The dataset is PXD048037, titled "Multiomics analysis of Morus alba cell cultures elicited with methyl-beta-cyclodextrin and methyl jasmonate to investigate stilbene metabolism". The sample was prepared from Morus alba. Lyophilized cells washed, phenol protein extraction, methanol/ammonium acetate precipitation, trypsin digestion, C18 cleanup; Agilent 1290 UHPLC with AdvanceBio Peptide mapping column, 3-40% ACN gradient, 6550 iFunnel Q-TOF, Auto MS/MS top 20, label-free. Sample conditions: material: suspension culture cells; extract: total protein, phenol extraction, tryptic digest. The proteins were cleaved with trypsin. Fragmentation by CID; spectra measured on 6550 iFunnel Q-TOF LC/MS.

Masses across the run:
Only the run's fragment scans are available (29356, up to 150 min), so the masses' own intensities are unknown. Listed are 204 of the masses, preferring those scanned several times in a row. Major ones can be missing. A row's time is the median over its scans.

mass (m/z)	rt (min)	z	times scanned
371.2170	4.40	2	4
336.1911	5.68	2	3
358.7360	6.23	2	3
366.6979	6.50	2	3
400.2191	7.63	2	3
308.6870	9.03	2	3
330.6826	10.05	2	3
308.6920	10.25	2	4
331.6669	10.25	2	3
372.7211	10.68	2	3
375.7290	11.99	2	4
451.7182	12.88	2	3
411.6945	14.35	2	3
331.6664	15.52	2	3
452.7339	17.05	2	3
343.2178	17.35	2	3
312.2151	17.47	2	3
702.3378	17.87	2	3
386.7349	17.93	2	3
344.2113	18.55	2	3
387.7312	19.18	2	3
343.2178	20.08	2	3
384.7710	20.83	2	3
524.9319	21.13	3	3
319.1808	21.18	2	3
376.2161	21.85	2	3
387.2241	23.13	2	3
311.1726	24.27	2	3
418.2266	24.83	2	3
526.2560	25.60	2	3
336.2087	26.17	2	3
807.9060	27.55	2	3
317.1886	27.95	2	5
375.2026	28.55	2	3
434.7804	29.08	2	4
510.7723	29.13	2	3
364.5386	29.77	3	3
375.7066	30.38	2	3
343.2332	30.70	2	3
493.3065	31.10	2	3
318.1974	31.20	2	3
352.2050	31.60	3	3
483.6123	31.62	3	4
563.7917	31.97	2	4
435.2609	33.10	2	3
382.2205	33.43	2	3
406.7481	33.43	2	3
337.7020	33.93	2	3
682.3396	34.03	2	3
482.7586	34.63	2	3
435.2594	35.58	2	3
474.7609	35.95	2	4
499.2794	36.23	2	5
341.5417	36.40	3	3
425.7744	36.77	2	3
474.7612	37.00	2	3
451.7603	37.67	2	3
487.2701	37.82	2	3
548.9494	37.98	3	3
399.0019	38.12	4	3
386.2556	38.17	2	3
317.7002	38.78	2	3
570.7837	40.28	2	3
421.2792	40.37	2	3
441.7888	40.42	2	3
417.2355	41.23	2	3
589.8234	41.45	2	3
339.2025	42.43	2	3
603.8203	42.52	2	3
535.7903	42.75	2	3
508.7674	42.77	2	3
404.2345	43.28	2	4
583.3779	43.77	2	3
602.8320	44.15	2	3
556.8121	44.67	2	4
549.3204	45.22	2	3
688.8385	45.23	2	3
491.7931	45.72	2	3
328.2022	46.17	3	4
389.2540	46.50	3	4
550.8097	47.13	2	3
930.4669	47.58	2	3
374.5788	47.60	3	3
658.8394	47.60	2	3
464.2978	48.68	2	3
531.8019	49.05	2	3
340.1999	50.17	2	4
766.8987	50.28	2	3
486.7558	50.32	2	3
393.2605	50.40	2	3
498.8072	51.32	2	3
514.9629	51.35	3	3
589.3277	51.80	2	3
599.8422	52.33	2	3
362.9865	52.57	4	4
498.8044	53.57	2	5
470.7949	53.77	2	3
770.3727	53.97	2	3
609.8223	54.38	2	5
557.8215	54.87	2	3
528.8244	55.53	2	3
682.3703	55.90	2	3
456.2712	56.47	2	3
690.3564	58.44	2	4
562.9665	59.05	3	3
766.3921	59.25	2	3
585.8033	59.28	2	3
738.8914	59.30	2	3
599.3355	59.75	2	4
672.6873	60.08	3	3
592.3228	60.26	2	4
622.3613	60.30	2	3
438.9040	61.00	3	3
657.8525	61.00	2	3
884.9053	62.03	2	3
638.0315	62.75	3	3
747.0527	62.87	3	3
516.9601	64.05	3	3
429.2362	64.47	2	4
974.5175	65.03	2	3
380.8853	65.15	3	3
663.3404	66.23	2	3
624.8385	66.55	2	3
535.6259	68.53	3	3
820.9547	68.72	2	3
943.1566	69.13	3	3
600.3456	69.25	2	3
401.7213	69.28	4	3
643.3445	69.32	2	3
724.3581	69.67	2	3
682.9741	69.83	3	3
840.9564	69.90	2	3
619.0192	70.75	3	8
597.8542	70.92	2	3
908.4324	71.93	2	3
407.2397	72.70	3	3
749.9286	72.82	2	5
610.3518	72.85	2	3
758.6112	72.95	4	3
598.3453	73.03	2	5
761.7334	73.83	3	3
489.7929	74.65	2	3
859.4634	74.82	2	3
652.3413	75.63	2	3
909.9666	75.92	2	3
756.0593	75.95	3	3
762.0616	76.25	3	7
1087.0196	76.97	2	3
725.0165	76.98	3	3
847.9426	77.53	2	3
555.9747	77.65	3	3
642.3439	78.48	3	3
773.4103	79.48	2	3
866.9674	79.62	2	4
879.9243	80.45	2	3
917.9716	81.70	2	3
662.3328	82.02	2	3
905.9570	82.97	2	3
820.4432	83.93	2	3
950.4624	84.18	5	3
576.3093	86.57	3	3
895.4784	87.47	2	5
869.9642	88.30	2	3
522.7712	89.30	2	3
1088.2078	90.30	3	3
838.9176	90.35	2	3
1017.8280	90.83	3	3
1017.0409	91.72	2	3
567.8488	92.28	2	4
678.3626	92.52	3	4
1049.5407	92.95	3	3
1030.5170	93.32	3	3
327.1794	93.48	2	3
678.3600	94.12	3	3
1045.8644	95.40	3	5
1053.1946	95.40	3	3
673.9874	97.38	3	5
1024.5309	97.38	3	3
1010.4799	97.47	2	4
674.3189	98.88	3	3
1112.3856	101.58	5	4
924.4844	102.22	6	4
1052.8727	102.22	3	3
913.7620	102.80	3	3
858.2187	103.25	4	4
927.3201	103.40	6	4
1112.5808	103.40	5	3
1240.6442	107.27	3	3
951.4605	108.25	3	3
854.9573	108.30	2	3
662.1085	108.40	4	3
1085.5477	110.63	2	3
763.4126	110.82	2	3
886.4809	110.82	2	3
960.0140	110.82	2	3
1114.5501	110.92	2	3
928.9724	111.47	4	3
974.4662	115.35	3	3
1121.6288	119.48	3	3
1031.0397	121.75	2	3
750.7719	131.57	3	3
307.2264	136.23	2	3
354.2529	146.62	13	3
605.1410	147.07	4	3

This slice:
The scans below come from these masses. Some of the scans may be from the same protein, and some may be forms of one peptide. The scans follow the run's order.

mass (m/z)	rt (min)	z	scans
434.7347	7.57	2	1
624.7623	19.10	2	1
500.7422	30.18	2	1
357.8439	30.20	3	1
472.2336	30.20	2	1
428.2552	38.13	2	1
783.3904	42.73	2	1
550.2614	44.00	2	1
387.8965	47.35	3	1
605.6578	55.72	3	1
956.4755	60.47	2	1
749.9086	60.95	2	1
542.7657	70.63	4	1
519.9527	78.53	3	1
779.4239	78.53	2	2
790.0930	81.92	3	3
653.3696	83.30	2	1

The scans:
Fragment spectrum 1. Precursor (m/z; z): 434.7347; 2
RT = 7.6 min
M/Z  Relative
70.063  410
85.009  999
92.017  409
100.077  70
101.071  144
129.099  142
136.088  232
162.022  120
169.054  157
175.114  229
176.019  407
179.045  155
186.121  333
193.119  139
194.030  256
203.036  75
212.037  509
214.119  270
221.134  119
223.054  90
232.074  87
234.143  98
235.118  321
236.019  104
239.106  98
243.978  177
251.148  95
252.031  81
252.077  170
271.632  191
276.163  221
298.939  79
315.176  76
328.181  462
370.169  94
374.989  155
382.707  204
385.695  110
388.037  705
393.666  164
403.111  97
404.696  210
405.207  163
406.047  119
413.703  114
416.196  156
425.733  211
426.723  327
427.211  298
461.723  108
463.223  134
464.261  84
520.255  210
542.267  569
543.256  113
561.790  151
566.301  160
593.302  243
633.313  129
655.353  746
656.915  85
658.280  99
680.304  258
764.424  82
Candidates:
#1 NVLHETR [very likely]
Source protein: Band 7 domain-containing protein (L484_001583, W9QC73, Morus notabilis)
Fragment ions: 276.163 (y2); 405.207 (y3); 542.267 (y4); 655.353 (y5); 328.181 (y5++); 214.119 (b2); 464.261 (b4); 593.302 (b5); 186.121 (a2); 425.733 (parent-H2O++)

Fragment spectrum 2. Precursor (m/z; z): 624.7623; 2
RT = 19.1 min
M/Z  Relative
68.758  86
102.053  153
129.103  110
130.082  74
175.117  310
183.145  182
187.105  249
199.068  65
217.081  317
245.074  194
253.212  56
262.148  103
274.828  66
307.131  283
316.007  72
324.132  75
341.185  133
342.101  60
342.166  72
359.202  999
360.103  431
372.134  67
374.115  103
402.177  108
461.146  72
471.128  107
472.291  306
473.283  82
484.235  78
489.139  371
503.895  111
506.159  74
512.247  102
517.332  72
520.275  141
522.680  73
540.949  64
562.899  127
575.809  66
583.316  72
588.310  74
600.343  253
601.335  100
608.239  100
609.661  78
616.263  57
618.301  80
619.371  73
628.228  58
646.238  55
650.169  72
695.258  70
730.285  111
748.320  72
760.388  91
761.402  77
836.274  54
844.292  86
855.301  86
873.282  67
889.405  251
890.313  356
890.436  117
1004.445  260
Candidates:
#1 DEDEC[+57.0215]QLPSR [near certain]
Source protein: Epidermis-specific secreted glycoprotein EP1 (L484_018656, W9SNF9, Morus notabilis)
Fragment ions: 175.117 (y1); 262.148 (y2); 359.202 (y3); 472.291 (y4); 600.343 (y5); 760.388 (y6); 889.405 (y7); 1004.445 (y8); 245.074 (b2); 360.103 (b3); 489.139 (b4); 890.313 (b7); 341.185 (y3-H2O); 583.316 (y5-NH3); 471.128 (b4-H2O); 873.282 (b7-NH3); 217.081 (a2); 461.146 (a4); 374.115 (int. EDE); 402.177 (int. C[+57.0215]QL); 102.053 (immonium E)

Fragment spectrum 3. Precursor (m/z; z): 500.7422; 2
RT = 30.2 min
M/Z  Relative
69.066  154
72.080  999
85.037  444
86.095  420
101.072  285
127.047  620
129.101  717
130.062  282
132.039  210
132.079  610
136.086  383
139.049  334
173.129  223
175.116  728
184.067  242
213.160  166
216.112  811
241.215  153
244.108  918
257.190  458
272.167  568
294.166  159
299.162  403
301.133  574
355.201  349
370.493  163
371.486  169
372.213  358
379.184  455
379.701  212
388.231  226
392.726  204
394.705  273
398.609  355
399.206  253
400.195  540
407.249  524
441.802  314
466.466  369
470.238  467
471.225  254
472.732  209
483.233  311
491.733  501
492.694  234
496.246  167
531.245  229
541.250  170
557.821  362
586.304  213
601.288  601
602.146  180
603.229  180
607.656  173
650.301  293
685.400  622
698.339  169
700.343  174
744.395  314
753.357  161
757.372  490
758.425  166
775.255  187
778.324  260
Candidates:
#1 GWGVMASHR [near certain]
Source protein: phosphopyruvate hydratase (L484_003561, W9RDF9, Morus notabilis)
Fragment ions: 175.116 (y1); 399.206 (y3); 470.238 (y4); 601.288 (y5); 700.343 (y6); 757.372 (y7); 379.184 (y7++); 244.108 (b2); 301.133 (b3); 400.195 (b4); 531.245 (b5); 294.166 (y2-H2O); 216.112 (a2); 491.733 (parent-H2O++); 72.080 (immonium V)

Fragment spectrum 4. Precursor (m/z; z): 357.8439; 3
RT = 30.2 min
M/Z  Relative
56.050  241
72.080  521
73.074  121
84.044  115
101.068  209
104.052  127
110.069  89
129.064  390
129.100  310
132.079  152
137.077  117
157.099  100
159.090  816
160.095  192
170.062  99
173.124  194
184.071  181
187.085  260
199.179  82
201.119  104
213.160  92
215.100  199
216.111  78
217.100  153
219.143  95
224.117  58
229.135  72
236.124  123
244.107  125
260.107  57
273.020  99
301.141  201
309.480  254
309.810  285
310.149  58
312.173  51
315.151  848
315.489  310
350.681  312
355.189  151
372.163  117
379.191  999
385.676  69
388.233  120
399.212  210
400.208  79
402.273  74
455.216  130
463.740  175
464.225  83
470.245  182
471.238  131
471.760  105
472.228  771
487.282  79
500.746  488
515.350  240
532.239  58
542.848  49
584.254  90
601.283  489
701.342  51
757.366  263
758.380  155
Against scan 3, this peptide measures about 71.04 Da heavier. Shared peaks include scan 3's y3, y4, y5, y7 and y7++. Shifted by that mass: scan 3's b2 to 315.151 (b3 here), b3 to 372.163 (b4 here), b4 to 471.238 (b5 here).
Candidates:
#1 AGWGVMASHR [near certain]
Source protein: phosphopyruvate hydratase (L484_003561, W9RDF9, Morus notabilis)
Fragment ions: 312.173 (y2); 399.212 (y3); 470.245 (y4); 601.283 (y5); 350.681 (y6++); 757.366 (y7); 379.191 (y7++); 472.228 (y8++); 500.746 (y9++); 129.064 (b2); 315.151 (b3); 372.163 (b4); 471.238 (b5); 584.254 (b6-H2O); 216.111 (int. GW-CO); 244.107 (int. GW); 72.080 (immonium V); 104.052 (immonium M); 110.069 (immonium H); 159.090 (immonium W)

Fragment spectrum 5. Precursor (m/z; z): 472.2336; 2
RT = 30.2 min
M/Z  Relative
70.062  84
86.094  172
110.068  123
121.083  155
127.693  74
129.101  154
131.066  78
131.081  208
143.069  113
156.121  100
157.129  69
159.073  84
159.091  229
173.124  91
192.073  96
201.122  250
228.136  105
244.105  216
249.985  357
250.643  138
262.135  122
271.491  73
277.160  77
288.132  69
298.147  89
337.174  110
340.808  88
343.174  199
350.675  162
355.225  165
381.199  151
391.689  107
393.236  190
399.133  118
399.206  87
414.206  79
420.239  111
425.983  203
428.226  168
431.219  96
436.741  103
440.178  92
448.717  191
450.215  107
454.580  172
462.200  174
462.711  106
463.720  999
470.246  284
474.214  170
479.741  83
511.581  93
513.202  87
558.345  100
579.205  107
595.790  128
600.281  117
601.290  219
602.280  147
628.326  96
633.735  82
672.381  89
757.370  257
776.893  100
Relative to scan 3, the neutral mass is about 57.02 Da lighter. The peaks in common include that scan's y3, y4, y5 and y7. Moved by the same mass, divided by the ion's charge: that scan's b4 to 343.174 (b3 here), y7++ to 350.675 (y6++ here).
Candidates:
#1 WGVMASHR [very likely]
Source protein: phosphopyruvate hydratase (L484_003561, W9RDF9, Morus notabilis)
Fragment ions: 399.206 (y3); 470.246 (y4); 601.290 (y5); 350.675 (y6++); 757.370 (y7); 244.105 (b2); 343.174 (b3); 474.214 (b4); 381.199 (y3-H2O); 463.720 (parent-NH3++); 110.068 (immonium H); 159.091 (immonium W)

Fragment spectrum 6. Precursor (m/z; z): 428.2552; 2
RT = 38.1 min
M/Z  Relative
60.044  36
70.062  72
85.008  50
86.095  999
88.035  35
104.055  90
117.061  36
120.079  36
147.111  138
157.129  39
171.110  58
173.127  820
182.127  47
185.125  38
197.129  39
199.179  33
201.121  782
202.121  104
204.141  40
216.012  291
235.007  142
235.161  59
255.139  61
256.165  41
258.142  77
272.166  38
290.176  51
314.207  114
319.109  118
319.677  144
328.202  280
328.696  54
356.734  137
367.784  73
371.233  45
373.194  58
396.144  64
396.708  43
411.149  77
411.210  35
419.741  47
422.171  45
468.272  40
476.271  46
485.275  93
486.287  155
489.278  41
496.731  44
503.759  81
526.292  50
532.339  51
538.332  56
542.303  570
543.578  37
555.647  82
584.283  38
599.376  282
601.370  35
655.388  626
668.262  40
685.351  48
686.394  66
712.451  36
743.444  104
Candidates:
#1 SLIGNVPR [very likely]
Source protein: Band 7 domain-containing protein (L484_001583, W9QC73, Morus notabilis)
Fragment ions: 542.303 (y5); 655.388 (y6); 328.202 (y6++); 201.121 (b2); 314.207 (b3); 371.233 (b4); 485.275 (b5); 60.044 (a1); 173.127 (a2); 419.741 (parent-NH3++); 197.129 (int. VP); 70.062 (immonium P); 86.095 (immonium L/I)

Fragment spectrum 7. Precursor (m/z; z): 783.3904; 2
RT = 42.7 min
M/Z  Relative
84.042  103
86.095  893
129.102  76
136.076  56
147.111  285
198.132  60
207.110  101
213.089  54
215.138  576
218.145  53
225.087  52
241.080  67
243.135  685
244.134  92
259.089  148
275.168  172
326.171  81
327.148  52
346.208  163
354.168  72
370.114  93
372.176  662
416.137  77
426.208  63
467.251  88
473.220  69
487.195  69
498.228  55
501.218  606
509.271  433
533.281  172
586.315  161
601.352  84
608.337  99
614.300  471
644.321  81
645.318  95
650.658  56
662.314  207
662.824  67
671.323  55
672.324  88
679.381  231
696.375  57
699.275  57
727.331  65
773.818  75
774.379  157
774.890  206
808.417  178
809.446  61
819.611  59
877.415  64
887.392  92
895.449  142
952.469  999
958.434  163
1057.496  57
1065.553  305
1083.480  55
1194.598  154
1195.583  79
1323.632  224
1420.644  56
Candidates:
#1 IEEELGSEAVYAGAK [near certain]
Source protein: phosphopyruvate hydratase (L484_003561, W9RDF9, Morus notabilis)
Fragment ions: 147.111 (y1); 275.168 (y3); 346.208 (y4); 509.271 (y5); 608.337 (y6); 679.381 (y7); 808.417 (y8); 895.449 (y9); 952.469 (y10); 1065.553 (y11); 533.281 (y11++); 1194.598 (y12); 1323.632 (y13); 662.314 (y13++); 243.135 (b2); 372.176 (b3); 501.218 (b4); 614.300 (b5); 671.323 (b6); 887.392 (b8); 958.434 (b9); 1057.496 (b10); 129.102 (y1-H2O); 354.168 (b3-H2O); 215.138 (a2); 473.220 (a4); 774.379 (parent-H2O++); 86.095 (immonium L/I); 136.076 (immonium Y)

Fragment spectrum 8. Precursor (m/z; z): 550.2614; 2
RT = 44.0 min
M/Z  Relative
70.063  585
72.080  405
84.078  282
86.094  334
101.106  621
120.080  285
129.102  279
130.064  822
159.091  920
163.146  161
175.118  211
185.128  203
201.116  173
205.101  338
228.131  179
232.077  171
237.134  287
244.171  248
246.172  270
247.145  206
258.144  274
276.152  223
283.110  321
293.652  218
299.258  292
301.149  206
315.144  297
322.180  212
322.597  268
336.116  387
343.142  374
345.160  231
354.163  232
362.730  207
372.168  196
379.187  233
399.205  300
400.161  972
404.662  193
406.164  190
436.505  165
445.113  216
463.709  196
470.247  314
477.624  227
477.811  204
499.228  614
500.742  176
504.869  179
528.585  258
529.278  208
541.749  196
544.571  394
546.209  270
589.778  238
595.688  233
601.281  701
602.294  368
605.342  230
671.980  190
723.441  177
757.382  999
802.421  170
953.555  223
Relative to scan 4, this peptide measures about 28.00 Da heavier. The peaks in common include that scan's y3, y4, y5, y7, y7++ and y9++. Moved by the same mass: scan 4's b3 to 343.142, b4 to 400.161, b5 to 499.228.
Candidates:
#1 [+27.9949]-AGWGVMASHR [very likely]
Source protein: phosphopyruvate hydratase (L484_003561, W9RDF9, Morus notabilis)
Fragment ions: 175.118 (y1); 399.205 (y3); 470.247 (y4); 601.281 (y5); 301.149 (y5++); 757.382 (y7); 379.187 (y7++); 500.742 (y9++); 343.142 (b3); 400.161 (b4); 499.228 (b5); 315.144 (a3); 372.168 (a4); 541.749 (parent-NH3++); 72.080 (immonium V); 159.091 (immonium W)

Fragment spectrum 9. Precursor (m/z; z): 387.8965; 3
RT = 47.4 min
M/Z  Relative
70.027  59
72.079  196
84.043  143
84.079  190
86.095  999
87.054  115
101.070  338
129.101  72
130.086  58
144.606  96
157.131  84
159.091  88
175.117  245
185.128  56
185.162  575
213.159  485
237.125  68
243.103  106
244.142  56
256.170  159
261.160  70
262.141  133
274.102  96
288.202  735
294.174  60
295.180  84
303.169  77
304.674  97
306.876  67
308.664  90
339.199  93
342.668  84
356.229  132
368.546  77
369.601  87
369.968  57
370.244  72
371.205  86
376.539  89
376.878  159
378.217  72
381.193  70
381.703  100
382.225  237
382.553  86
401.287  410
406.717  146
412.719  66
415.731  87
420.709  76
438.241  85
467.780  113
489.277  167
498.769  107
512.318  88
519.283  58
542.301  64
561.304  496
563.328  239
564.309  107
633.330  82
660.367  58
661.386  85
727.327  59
Candidates:
#1 LAK[+43.0058]YNQLLR [very likely]
Source protein: phosphopyruvate hydratase (L484_003561, W9RDF9, Morus notabilis)
Fragment ions: 175.117 (y1); 288.202 (y2); 144.606 (y2++); 401.287 (y3); 489.277 (y7++); 185.128 (b2); 356.229 (b3); 519.283 (b4); 633.330 (b5); 512.318 (y4-NH3); 339.199 (b3-NH3); 308.664 (b5-NH3++); 157.131 (a2); 382.225 (parent-NH3+++); 84.043 (immonium Q-NH3); 86.095 (immonium L/I); 87.054 (immonium N); 101.070 (immonium Q)

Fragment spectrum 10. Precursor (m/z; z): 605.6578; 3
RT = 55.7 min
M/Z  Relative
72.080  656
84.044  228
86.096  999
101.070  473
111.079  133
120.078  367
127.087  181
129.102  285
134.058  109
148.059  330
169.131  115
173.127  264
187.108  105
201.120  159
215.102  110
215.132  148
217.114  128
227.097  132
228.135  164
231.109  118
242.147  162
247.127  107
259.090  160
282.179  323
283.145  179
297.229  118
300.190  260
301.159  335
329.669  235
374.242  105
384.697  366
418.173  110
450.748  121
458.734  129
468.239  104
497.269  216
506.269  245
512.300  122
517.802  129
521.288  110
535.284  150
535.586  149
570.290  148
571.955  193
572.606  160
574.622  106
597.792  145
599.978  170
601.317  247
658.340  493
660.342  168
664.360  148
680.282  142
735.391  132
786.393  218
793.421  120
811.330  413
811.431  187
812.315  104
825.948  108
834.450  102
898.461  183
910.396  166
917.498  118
Candidates:
#1 EEVKPVFSLQGPEKVE [very likely]
Source protein: Band 7 domain-containing protein (L484_001583, W9QC73, Morus notabilis)
Fragment ions: 148.059 (y1); 247.127 (y2); 601.317 (y5); 301.159 (y5++); 658.340 (y6); 329.669 (y6++); 786.393 (y7); 259.090 (b2); 458.734 (b8++); 834.450 (b15++); 384.697 (y7-H2O++); 468.239 (b4-H2O); 283.145 (b5-H2O++); 664.360 (b6-H2O); 811.431 (b7-H2O); 898.461 (b8-H2O); 506.269 (b9-H2O++); 825.948 (b15-NH3++); 599.978 (parent-NH3+++); 173.127 (int. SL-CO); 201.120 (int. SL); 242.147 (int. LQ); 72.080 (immonium V); 84.044 (immonium E-H2O); 86.096 (immonium L/I); 101.070 (immonium Q); 120.078 (immonium F)

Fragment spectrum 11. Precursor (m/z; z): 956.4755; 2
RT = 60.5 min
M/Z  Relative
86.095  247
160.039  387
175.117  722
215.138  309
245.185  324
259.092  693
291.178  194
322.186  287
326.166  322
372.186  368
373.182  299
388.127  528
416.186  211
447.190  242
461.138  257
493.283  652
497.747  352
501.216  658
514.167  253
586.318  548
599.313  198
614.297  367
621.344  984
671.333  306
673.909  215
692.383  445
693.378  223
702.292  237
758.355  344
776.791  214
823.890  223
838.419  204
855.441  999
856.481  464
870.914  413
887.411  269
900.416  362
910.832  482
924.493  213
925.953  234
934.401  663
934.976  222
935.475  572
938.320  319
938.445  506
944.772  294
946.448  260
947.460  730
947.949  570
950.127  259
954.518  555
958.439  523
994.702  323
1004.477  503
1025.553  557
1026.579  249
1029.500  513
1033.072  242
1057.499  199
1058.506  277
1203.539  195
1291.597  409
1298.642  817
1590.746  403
Relative to scan 7, the neutral mass is about 346.17 Da heavier. The peaks in common include that scan's b4, b5, b6, b8, b9 and b10. Moved by the same mass: that scan's y1 to 493.283 (y3 here), y3 to 621.344 (y5 here), y4 to 692.383 (y6 here), y5 to 855.441 (y7 here), y6 to 954.518 (y8 here).
Candidates:
#1 IEEELGSEAVYAGAK[+43.0058]FR [very likely]
Source protein: phosphopyruvate hydratase (L484_003561, W9RDF9, Morus notabilis)
Fragment ions: 175.117 (y1); 322.186 (y2); 493.283 (y3); 621.344 (y5); 692.383 (y6); 855.441 (y7); 954.518 (y8); 1025.553 (y9); 1298.642 (y12); 501.216 (b4); 614.297 (b5); 671.333 (b6); 758.355 (b7); 887.411 (b8); 958.439 (b9); 1057.499 (b10); 1291.597 (b12); 1590.746 (b15); 838.419 (y7-NH3); 215.138 (a2); 1029.500 (a10); 947.460 (parent-H2O++); 947.949 (parent-NH3++); 259.092 (int. EE); 86.095 (immonium L/I)

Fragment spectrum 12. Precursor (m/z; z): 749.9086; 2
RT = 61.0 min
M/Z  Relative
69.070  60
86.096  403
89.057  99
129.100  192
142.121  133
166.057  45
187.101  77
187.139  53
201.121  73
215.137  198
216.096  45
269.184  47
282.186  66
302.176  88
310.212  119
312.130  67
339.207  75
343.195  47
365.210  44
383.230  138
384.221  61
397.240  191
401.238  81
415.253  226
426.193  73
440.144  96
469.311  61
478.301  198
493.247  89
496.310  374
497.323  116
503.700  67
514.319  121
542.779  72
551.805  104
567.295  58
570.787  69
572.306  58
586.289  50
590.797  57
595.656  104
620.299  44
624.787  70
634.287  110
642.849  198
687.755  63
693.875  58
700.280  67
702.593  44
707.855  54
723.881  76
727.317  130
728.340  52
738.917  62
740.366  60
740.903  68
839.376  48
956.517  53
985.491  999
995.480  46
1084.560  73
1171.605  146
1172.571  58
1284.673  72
Candidates:
#1 ITISVPNVDEGNLK [very likely]
Source protein: Putative splicing factor 3A subunit 1 (L484_014978, W9SAG2, Morus notabilis)
Fragment ions: 985.491 (y9); 493.247 (y9++); 1084.560 (y10); 542.779 (y10++); 1171.605 (y11); 1284.673 (y12); 642.849 (y12++); 215.137 (b2); 415.253 (b4); 514.319 (b5); 129.100 (y1-H2O); 310.212 (b3-H2O); 397.240 (b4-H2O); 496.310 (b5-H2O); 740.903 (parent-H2O++); 201.121 (int. IS); 401.238 (int. TISV); 426.193 (int. PNVD); 86.096 (immonium L/I)

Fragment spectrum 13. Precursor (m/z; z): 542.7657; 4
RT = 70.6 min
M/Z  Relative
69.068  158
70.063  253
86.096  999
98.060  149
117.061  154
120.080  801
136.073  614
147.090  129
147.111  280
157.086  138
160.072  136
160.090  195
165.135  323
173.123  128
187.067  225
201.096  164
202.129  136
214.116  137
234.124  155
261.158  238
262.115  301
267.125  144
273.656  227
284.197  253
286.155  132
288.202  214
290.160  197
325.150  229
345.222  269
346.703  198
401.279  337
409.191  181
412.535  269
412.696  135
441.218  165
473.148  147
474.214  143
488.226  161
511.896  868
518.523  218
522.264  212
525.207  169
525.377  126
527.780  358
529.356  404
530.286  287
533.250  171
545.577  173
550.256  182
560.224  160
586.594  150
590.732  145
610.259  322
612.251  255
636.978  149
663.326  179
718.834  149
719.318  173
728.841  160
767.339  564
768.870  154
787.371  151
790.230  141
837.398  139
Candidates: unidentified

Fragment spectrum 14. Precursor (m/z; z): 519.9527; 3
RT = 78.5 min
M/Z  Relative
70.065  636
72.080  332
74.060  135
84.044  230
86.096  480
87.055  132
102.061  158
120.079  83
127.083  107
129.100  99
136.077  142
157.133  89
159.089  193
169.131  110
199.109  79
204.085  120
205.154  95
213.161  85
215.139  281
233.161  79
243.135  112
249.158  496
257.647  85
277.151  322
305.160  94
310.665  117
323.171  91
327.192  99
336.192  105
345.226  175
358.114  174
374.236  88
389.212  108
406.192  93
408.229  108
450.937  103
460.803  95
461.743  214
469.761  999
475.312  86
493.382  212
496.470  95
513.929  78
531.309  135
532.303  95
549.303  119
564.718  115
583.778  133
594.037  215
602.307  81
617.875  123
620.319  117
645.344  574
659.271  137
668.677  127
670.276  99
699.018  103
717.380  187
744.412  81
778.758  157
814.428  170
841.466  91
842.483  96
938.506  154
Candidates:
#1 LYEITPPVNWGIR [near certain]
Source protein: Band 7 domain-containing protein (L484_001583, W9QC73, Morus notabilis)
Fragment ions: 345.226 (y3); 531.309 (y4); 645.344 (y5); 323.171 (y5++); 744.412 (y6); 841.466 (y7); 938.506 (y8); 469.761 (y8++); 277.151 (b2); 406.192 (b3); 620.319 (b5); 717.380 (b6); 814.428 (b7); 257.647 (y4-NH3++); 602.307 (b5-H2O); 249.158 (a2); 199.109 (int. TP); 215.139 (int. IT); 243.135 (int. EI); 70.065 (immonium P); 72.080 (immonium V); 74.060 (immonium T); 84.044 (immonium E-H2O); 86.096 (immonium L/I); 87.055 (immonium N); 136.077 (immonium Y); 159.089 (immonium W)

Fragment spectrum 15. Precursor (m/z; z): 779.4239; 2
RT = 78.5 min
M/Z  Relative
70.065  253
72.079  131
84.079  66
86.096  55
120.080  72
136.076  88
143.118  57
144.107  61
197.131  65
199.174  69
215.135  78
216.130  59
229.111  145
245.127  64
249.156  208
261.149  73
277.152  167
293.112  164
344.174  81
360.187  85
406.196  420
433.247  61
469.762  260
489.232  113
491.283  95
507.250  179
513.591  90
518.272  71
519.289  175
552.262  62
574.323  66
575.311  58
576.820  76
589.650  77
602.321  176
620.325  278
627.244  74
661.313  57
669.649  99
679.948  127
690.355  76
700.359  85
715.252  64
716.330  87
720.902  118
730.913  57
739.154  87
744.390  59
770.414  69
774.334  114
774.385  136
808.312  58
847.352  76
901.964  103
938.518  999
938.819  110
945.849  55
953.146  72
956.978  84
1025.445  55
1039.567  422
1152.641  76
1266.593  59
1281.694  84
The same neutral mass as scan 14, in a different charge state and at about the same time. Shared peaks include that scan's b2, b3, b5, y8 and y8++.
Candidates:
#1 LYEITPPVNWGIR [very likely]
Source protein: Band 7 domain-containing protein (L484_001583, W9QC73, Morus notabilis)
Fragment ions: 938.518 (y8); 469.762 (y8++); 1039.567 (y9); 1152.641 (y10); 576.820 (y10++); 1281.694 (y11); 277.152 (b2); 406.196 (b3); 519.289 (b4); 620.325 (b5); 602.321 (b5-H2O); 249.156 (a2); 491.283 (a4); 770.414 (parent-H2O++); 293.112 (int. YE); 70.065 (immonium P); 72.079 (immonium V); 86.096 (immonium L/I); 136.076 (immonium Y)

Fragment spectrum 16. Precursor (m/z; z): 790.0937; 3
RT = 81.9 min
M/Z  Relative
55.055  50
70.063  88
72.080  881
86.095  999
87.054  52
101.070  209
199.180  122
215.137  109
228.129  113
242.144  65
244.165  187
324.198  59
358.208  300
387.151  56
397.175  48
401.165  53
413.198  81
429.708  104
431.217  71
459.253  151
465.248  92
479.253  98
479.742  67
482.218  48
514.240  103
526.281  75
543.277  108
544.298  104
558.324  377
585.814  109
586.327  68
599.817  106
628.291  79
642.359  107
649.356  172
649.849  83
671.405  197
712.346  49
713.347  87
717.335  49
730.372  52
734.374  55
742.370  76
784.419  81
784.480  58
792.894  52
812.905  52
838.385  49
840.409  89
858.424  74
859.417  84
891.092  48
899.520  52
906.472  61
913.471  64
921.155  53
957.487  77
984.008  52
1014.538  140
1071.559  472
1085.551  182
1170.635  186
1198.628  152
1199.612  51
Candidates:
#1 LTSEIGEQVQIVGDDLLVTNPK [near certain]
Source protein: phosphopyruvate hydratase (L484_003561, W9RDF9, Morus notabilis)
Fragment ions: 244.165 (y2); 358.208 (y3); 459.253 (y4); 558.324 (y5); 671.405 (y6); 784.480 (y7); 899.520 (y8); 1014.538 (y9); 1071.559 (y10); 1170.635 (y11); 585.814 (y11++); 642.359 (y12++); 215.137 (b2); 431.217 (b4); 544.298 (b5); 730.372 (b7); 858.424 (b8); 957.487 (b9); 1085.551 (b10); 1198.628 (b11); 413.198 (b4-H2O); 526.281 (b5-H2O); 712.346 (b7-H2O); 840.409 (b8-H2O); 784.419 (parent-NH3+++); 387.151 (int. VGDD); 401.165 (int. GDDL); 70.063 (immonium P); 72.080 (immonium V); 86.095 (immonium L/I); 87.054 (immonium N); 101.070 (immonium Q)

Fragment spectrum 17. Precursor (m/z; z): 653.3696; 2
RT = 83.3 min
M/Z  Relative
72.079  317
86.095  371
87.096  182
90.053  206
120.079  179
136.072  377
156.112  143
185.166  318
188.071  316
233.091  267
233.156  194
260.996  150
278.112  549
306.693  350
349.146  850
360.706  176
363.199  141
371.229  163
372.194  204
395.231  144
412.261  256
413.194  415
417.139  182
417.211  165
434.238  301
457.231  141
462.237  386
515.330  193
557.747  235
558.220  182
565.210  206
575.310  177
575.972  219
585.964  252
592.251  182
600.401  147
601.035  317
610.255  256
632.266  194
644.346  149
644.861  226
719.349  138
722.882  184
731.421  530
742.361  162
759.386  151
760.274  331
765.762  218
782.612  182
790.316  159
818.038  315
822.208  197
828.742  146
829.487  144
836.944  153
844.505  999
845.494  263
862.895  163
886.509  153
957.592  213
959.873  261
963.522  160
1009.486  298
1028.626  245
Candidates:
#1 YNAILCIGAVIR [likely]
Source protein: 6,7-dimethyl-8-ribityllumazine synthase, chloroplastic (L484_013818, W9SAX0, Morus notabilis), if the peptide is right
Fragment ions: 515.330 (y5); 731.421 (y7); 844.505 (y8); 957.592 (y9); 1028.626 (y10); 278.112 (b2); 349.146 (b3); 462.237 (b4); 575.310 (b5); 434.238 (a4); 644.861 (parent-NH3++); 72.079 (immonium V); 86.095 (immonium L/I)

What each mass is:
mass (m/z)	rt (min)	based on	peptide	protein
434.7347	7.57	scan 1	NVLHETR	Band 7 domain-containing protein (W9QC73)
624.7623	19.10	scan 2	DEDEC[+57.0215]QLPSR	Epidermis-specific secreted glycoprotein EP1 (W9SNF9)
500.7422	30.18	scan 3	GWGVMASHR	phosphopyruvate hydratase (W9RDF9)
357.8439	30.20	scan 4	AGWGVMASHR	phosphopyruvate hydratase (W9RDF9)
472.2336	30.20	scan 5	WGVMASHR	phosphopyruvate hydratase (W9RDF9)
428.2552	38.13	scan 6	SLIGNVPR	Band 7 domain-containing protein (W9QC73)
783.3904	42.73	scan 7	IEEELGSEAVYAGAK	phosphopyruvate hydratase (W9RDF9)
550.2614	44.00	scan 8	[+27.9949]-AGWGVMASHR	phosphopyruvate hydratase (W9RDF9)
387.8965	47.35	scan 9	LAK[+43.0058]YNQLLR	phosphopyruvate hydratase (W9RDF9)
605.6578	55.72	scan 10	EEVKPVFSLQGPEKVE	Band 7 domain-containing protein (W9QC73)
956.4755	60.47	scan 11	IEEELGSEAVYAGAK[+43.0058]FR	phosphopyruvate hydratase (W9RDF9)
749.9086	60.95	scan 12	ITISVPNVDEGNLK	Putative splicing factor 3A subunit 1 (W9SAG2)
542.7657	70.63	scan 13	unlabelled	-
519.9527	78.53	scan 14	LYEITPPVNWGIR	Band 7 domain-containing protein (W9QC73)
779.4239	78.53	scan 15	LYEITPPVNWGIR	Band 7 domain-containing protein (W9QC73)
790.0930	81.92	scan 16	LTSEIGEQVQIVGDDLLVTNPK	phosphopyruvate hydratase (W9RDF9)
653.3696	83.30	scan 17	YNAILCIGAVIR (uncertain)	6,7-dimethyl-8-ribityllumazine synthase, chloroplastic (W9SAX0), if the peptide is right

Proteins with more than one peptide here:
- Scans 1, 6, 10, 14 and 15: 4 peptides of Band 7 domain-containing protein (L484_001583, W9QC73, Morus notabilis). These scans cover residues 92-104, 397-411 and 444-459 of its 459 residues.
- Scans 3, 4, 5, 7, 8, 9, 11 and 16: 7 peptides of phosphopyruvate hydratase (L484_003561, W9RDF9, Morus notabilis). These scans cover residues 314-335, 372-381 and 413-438 of its 444 residues.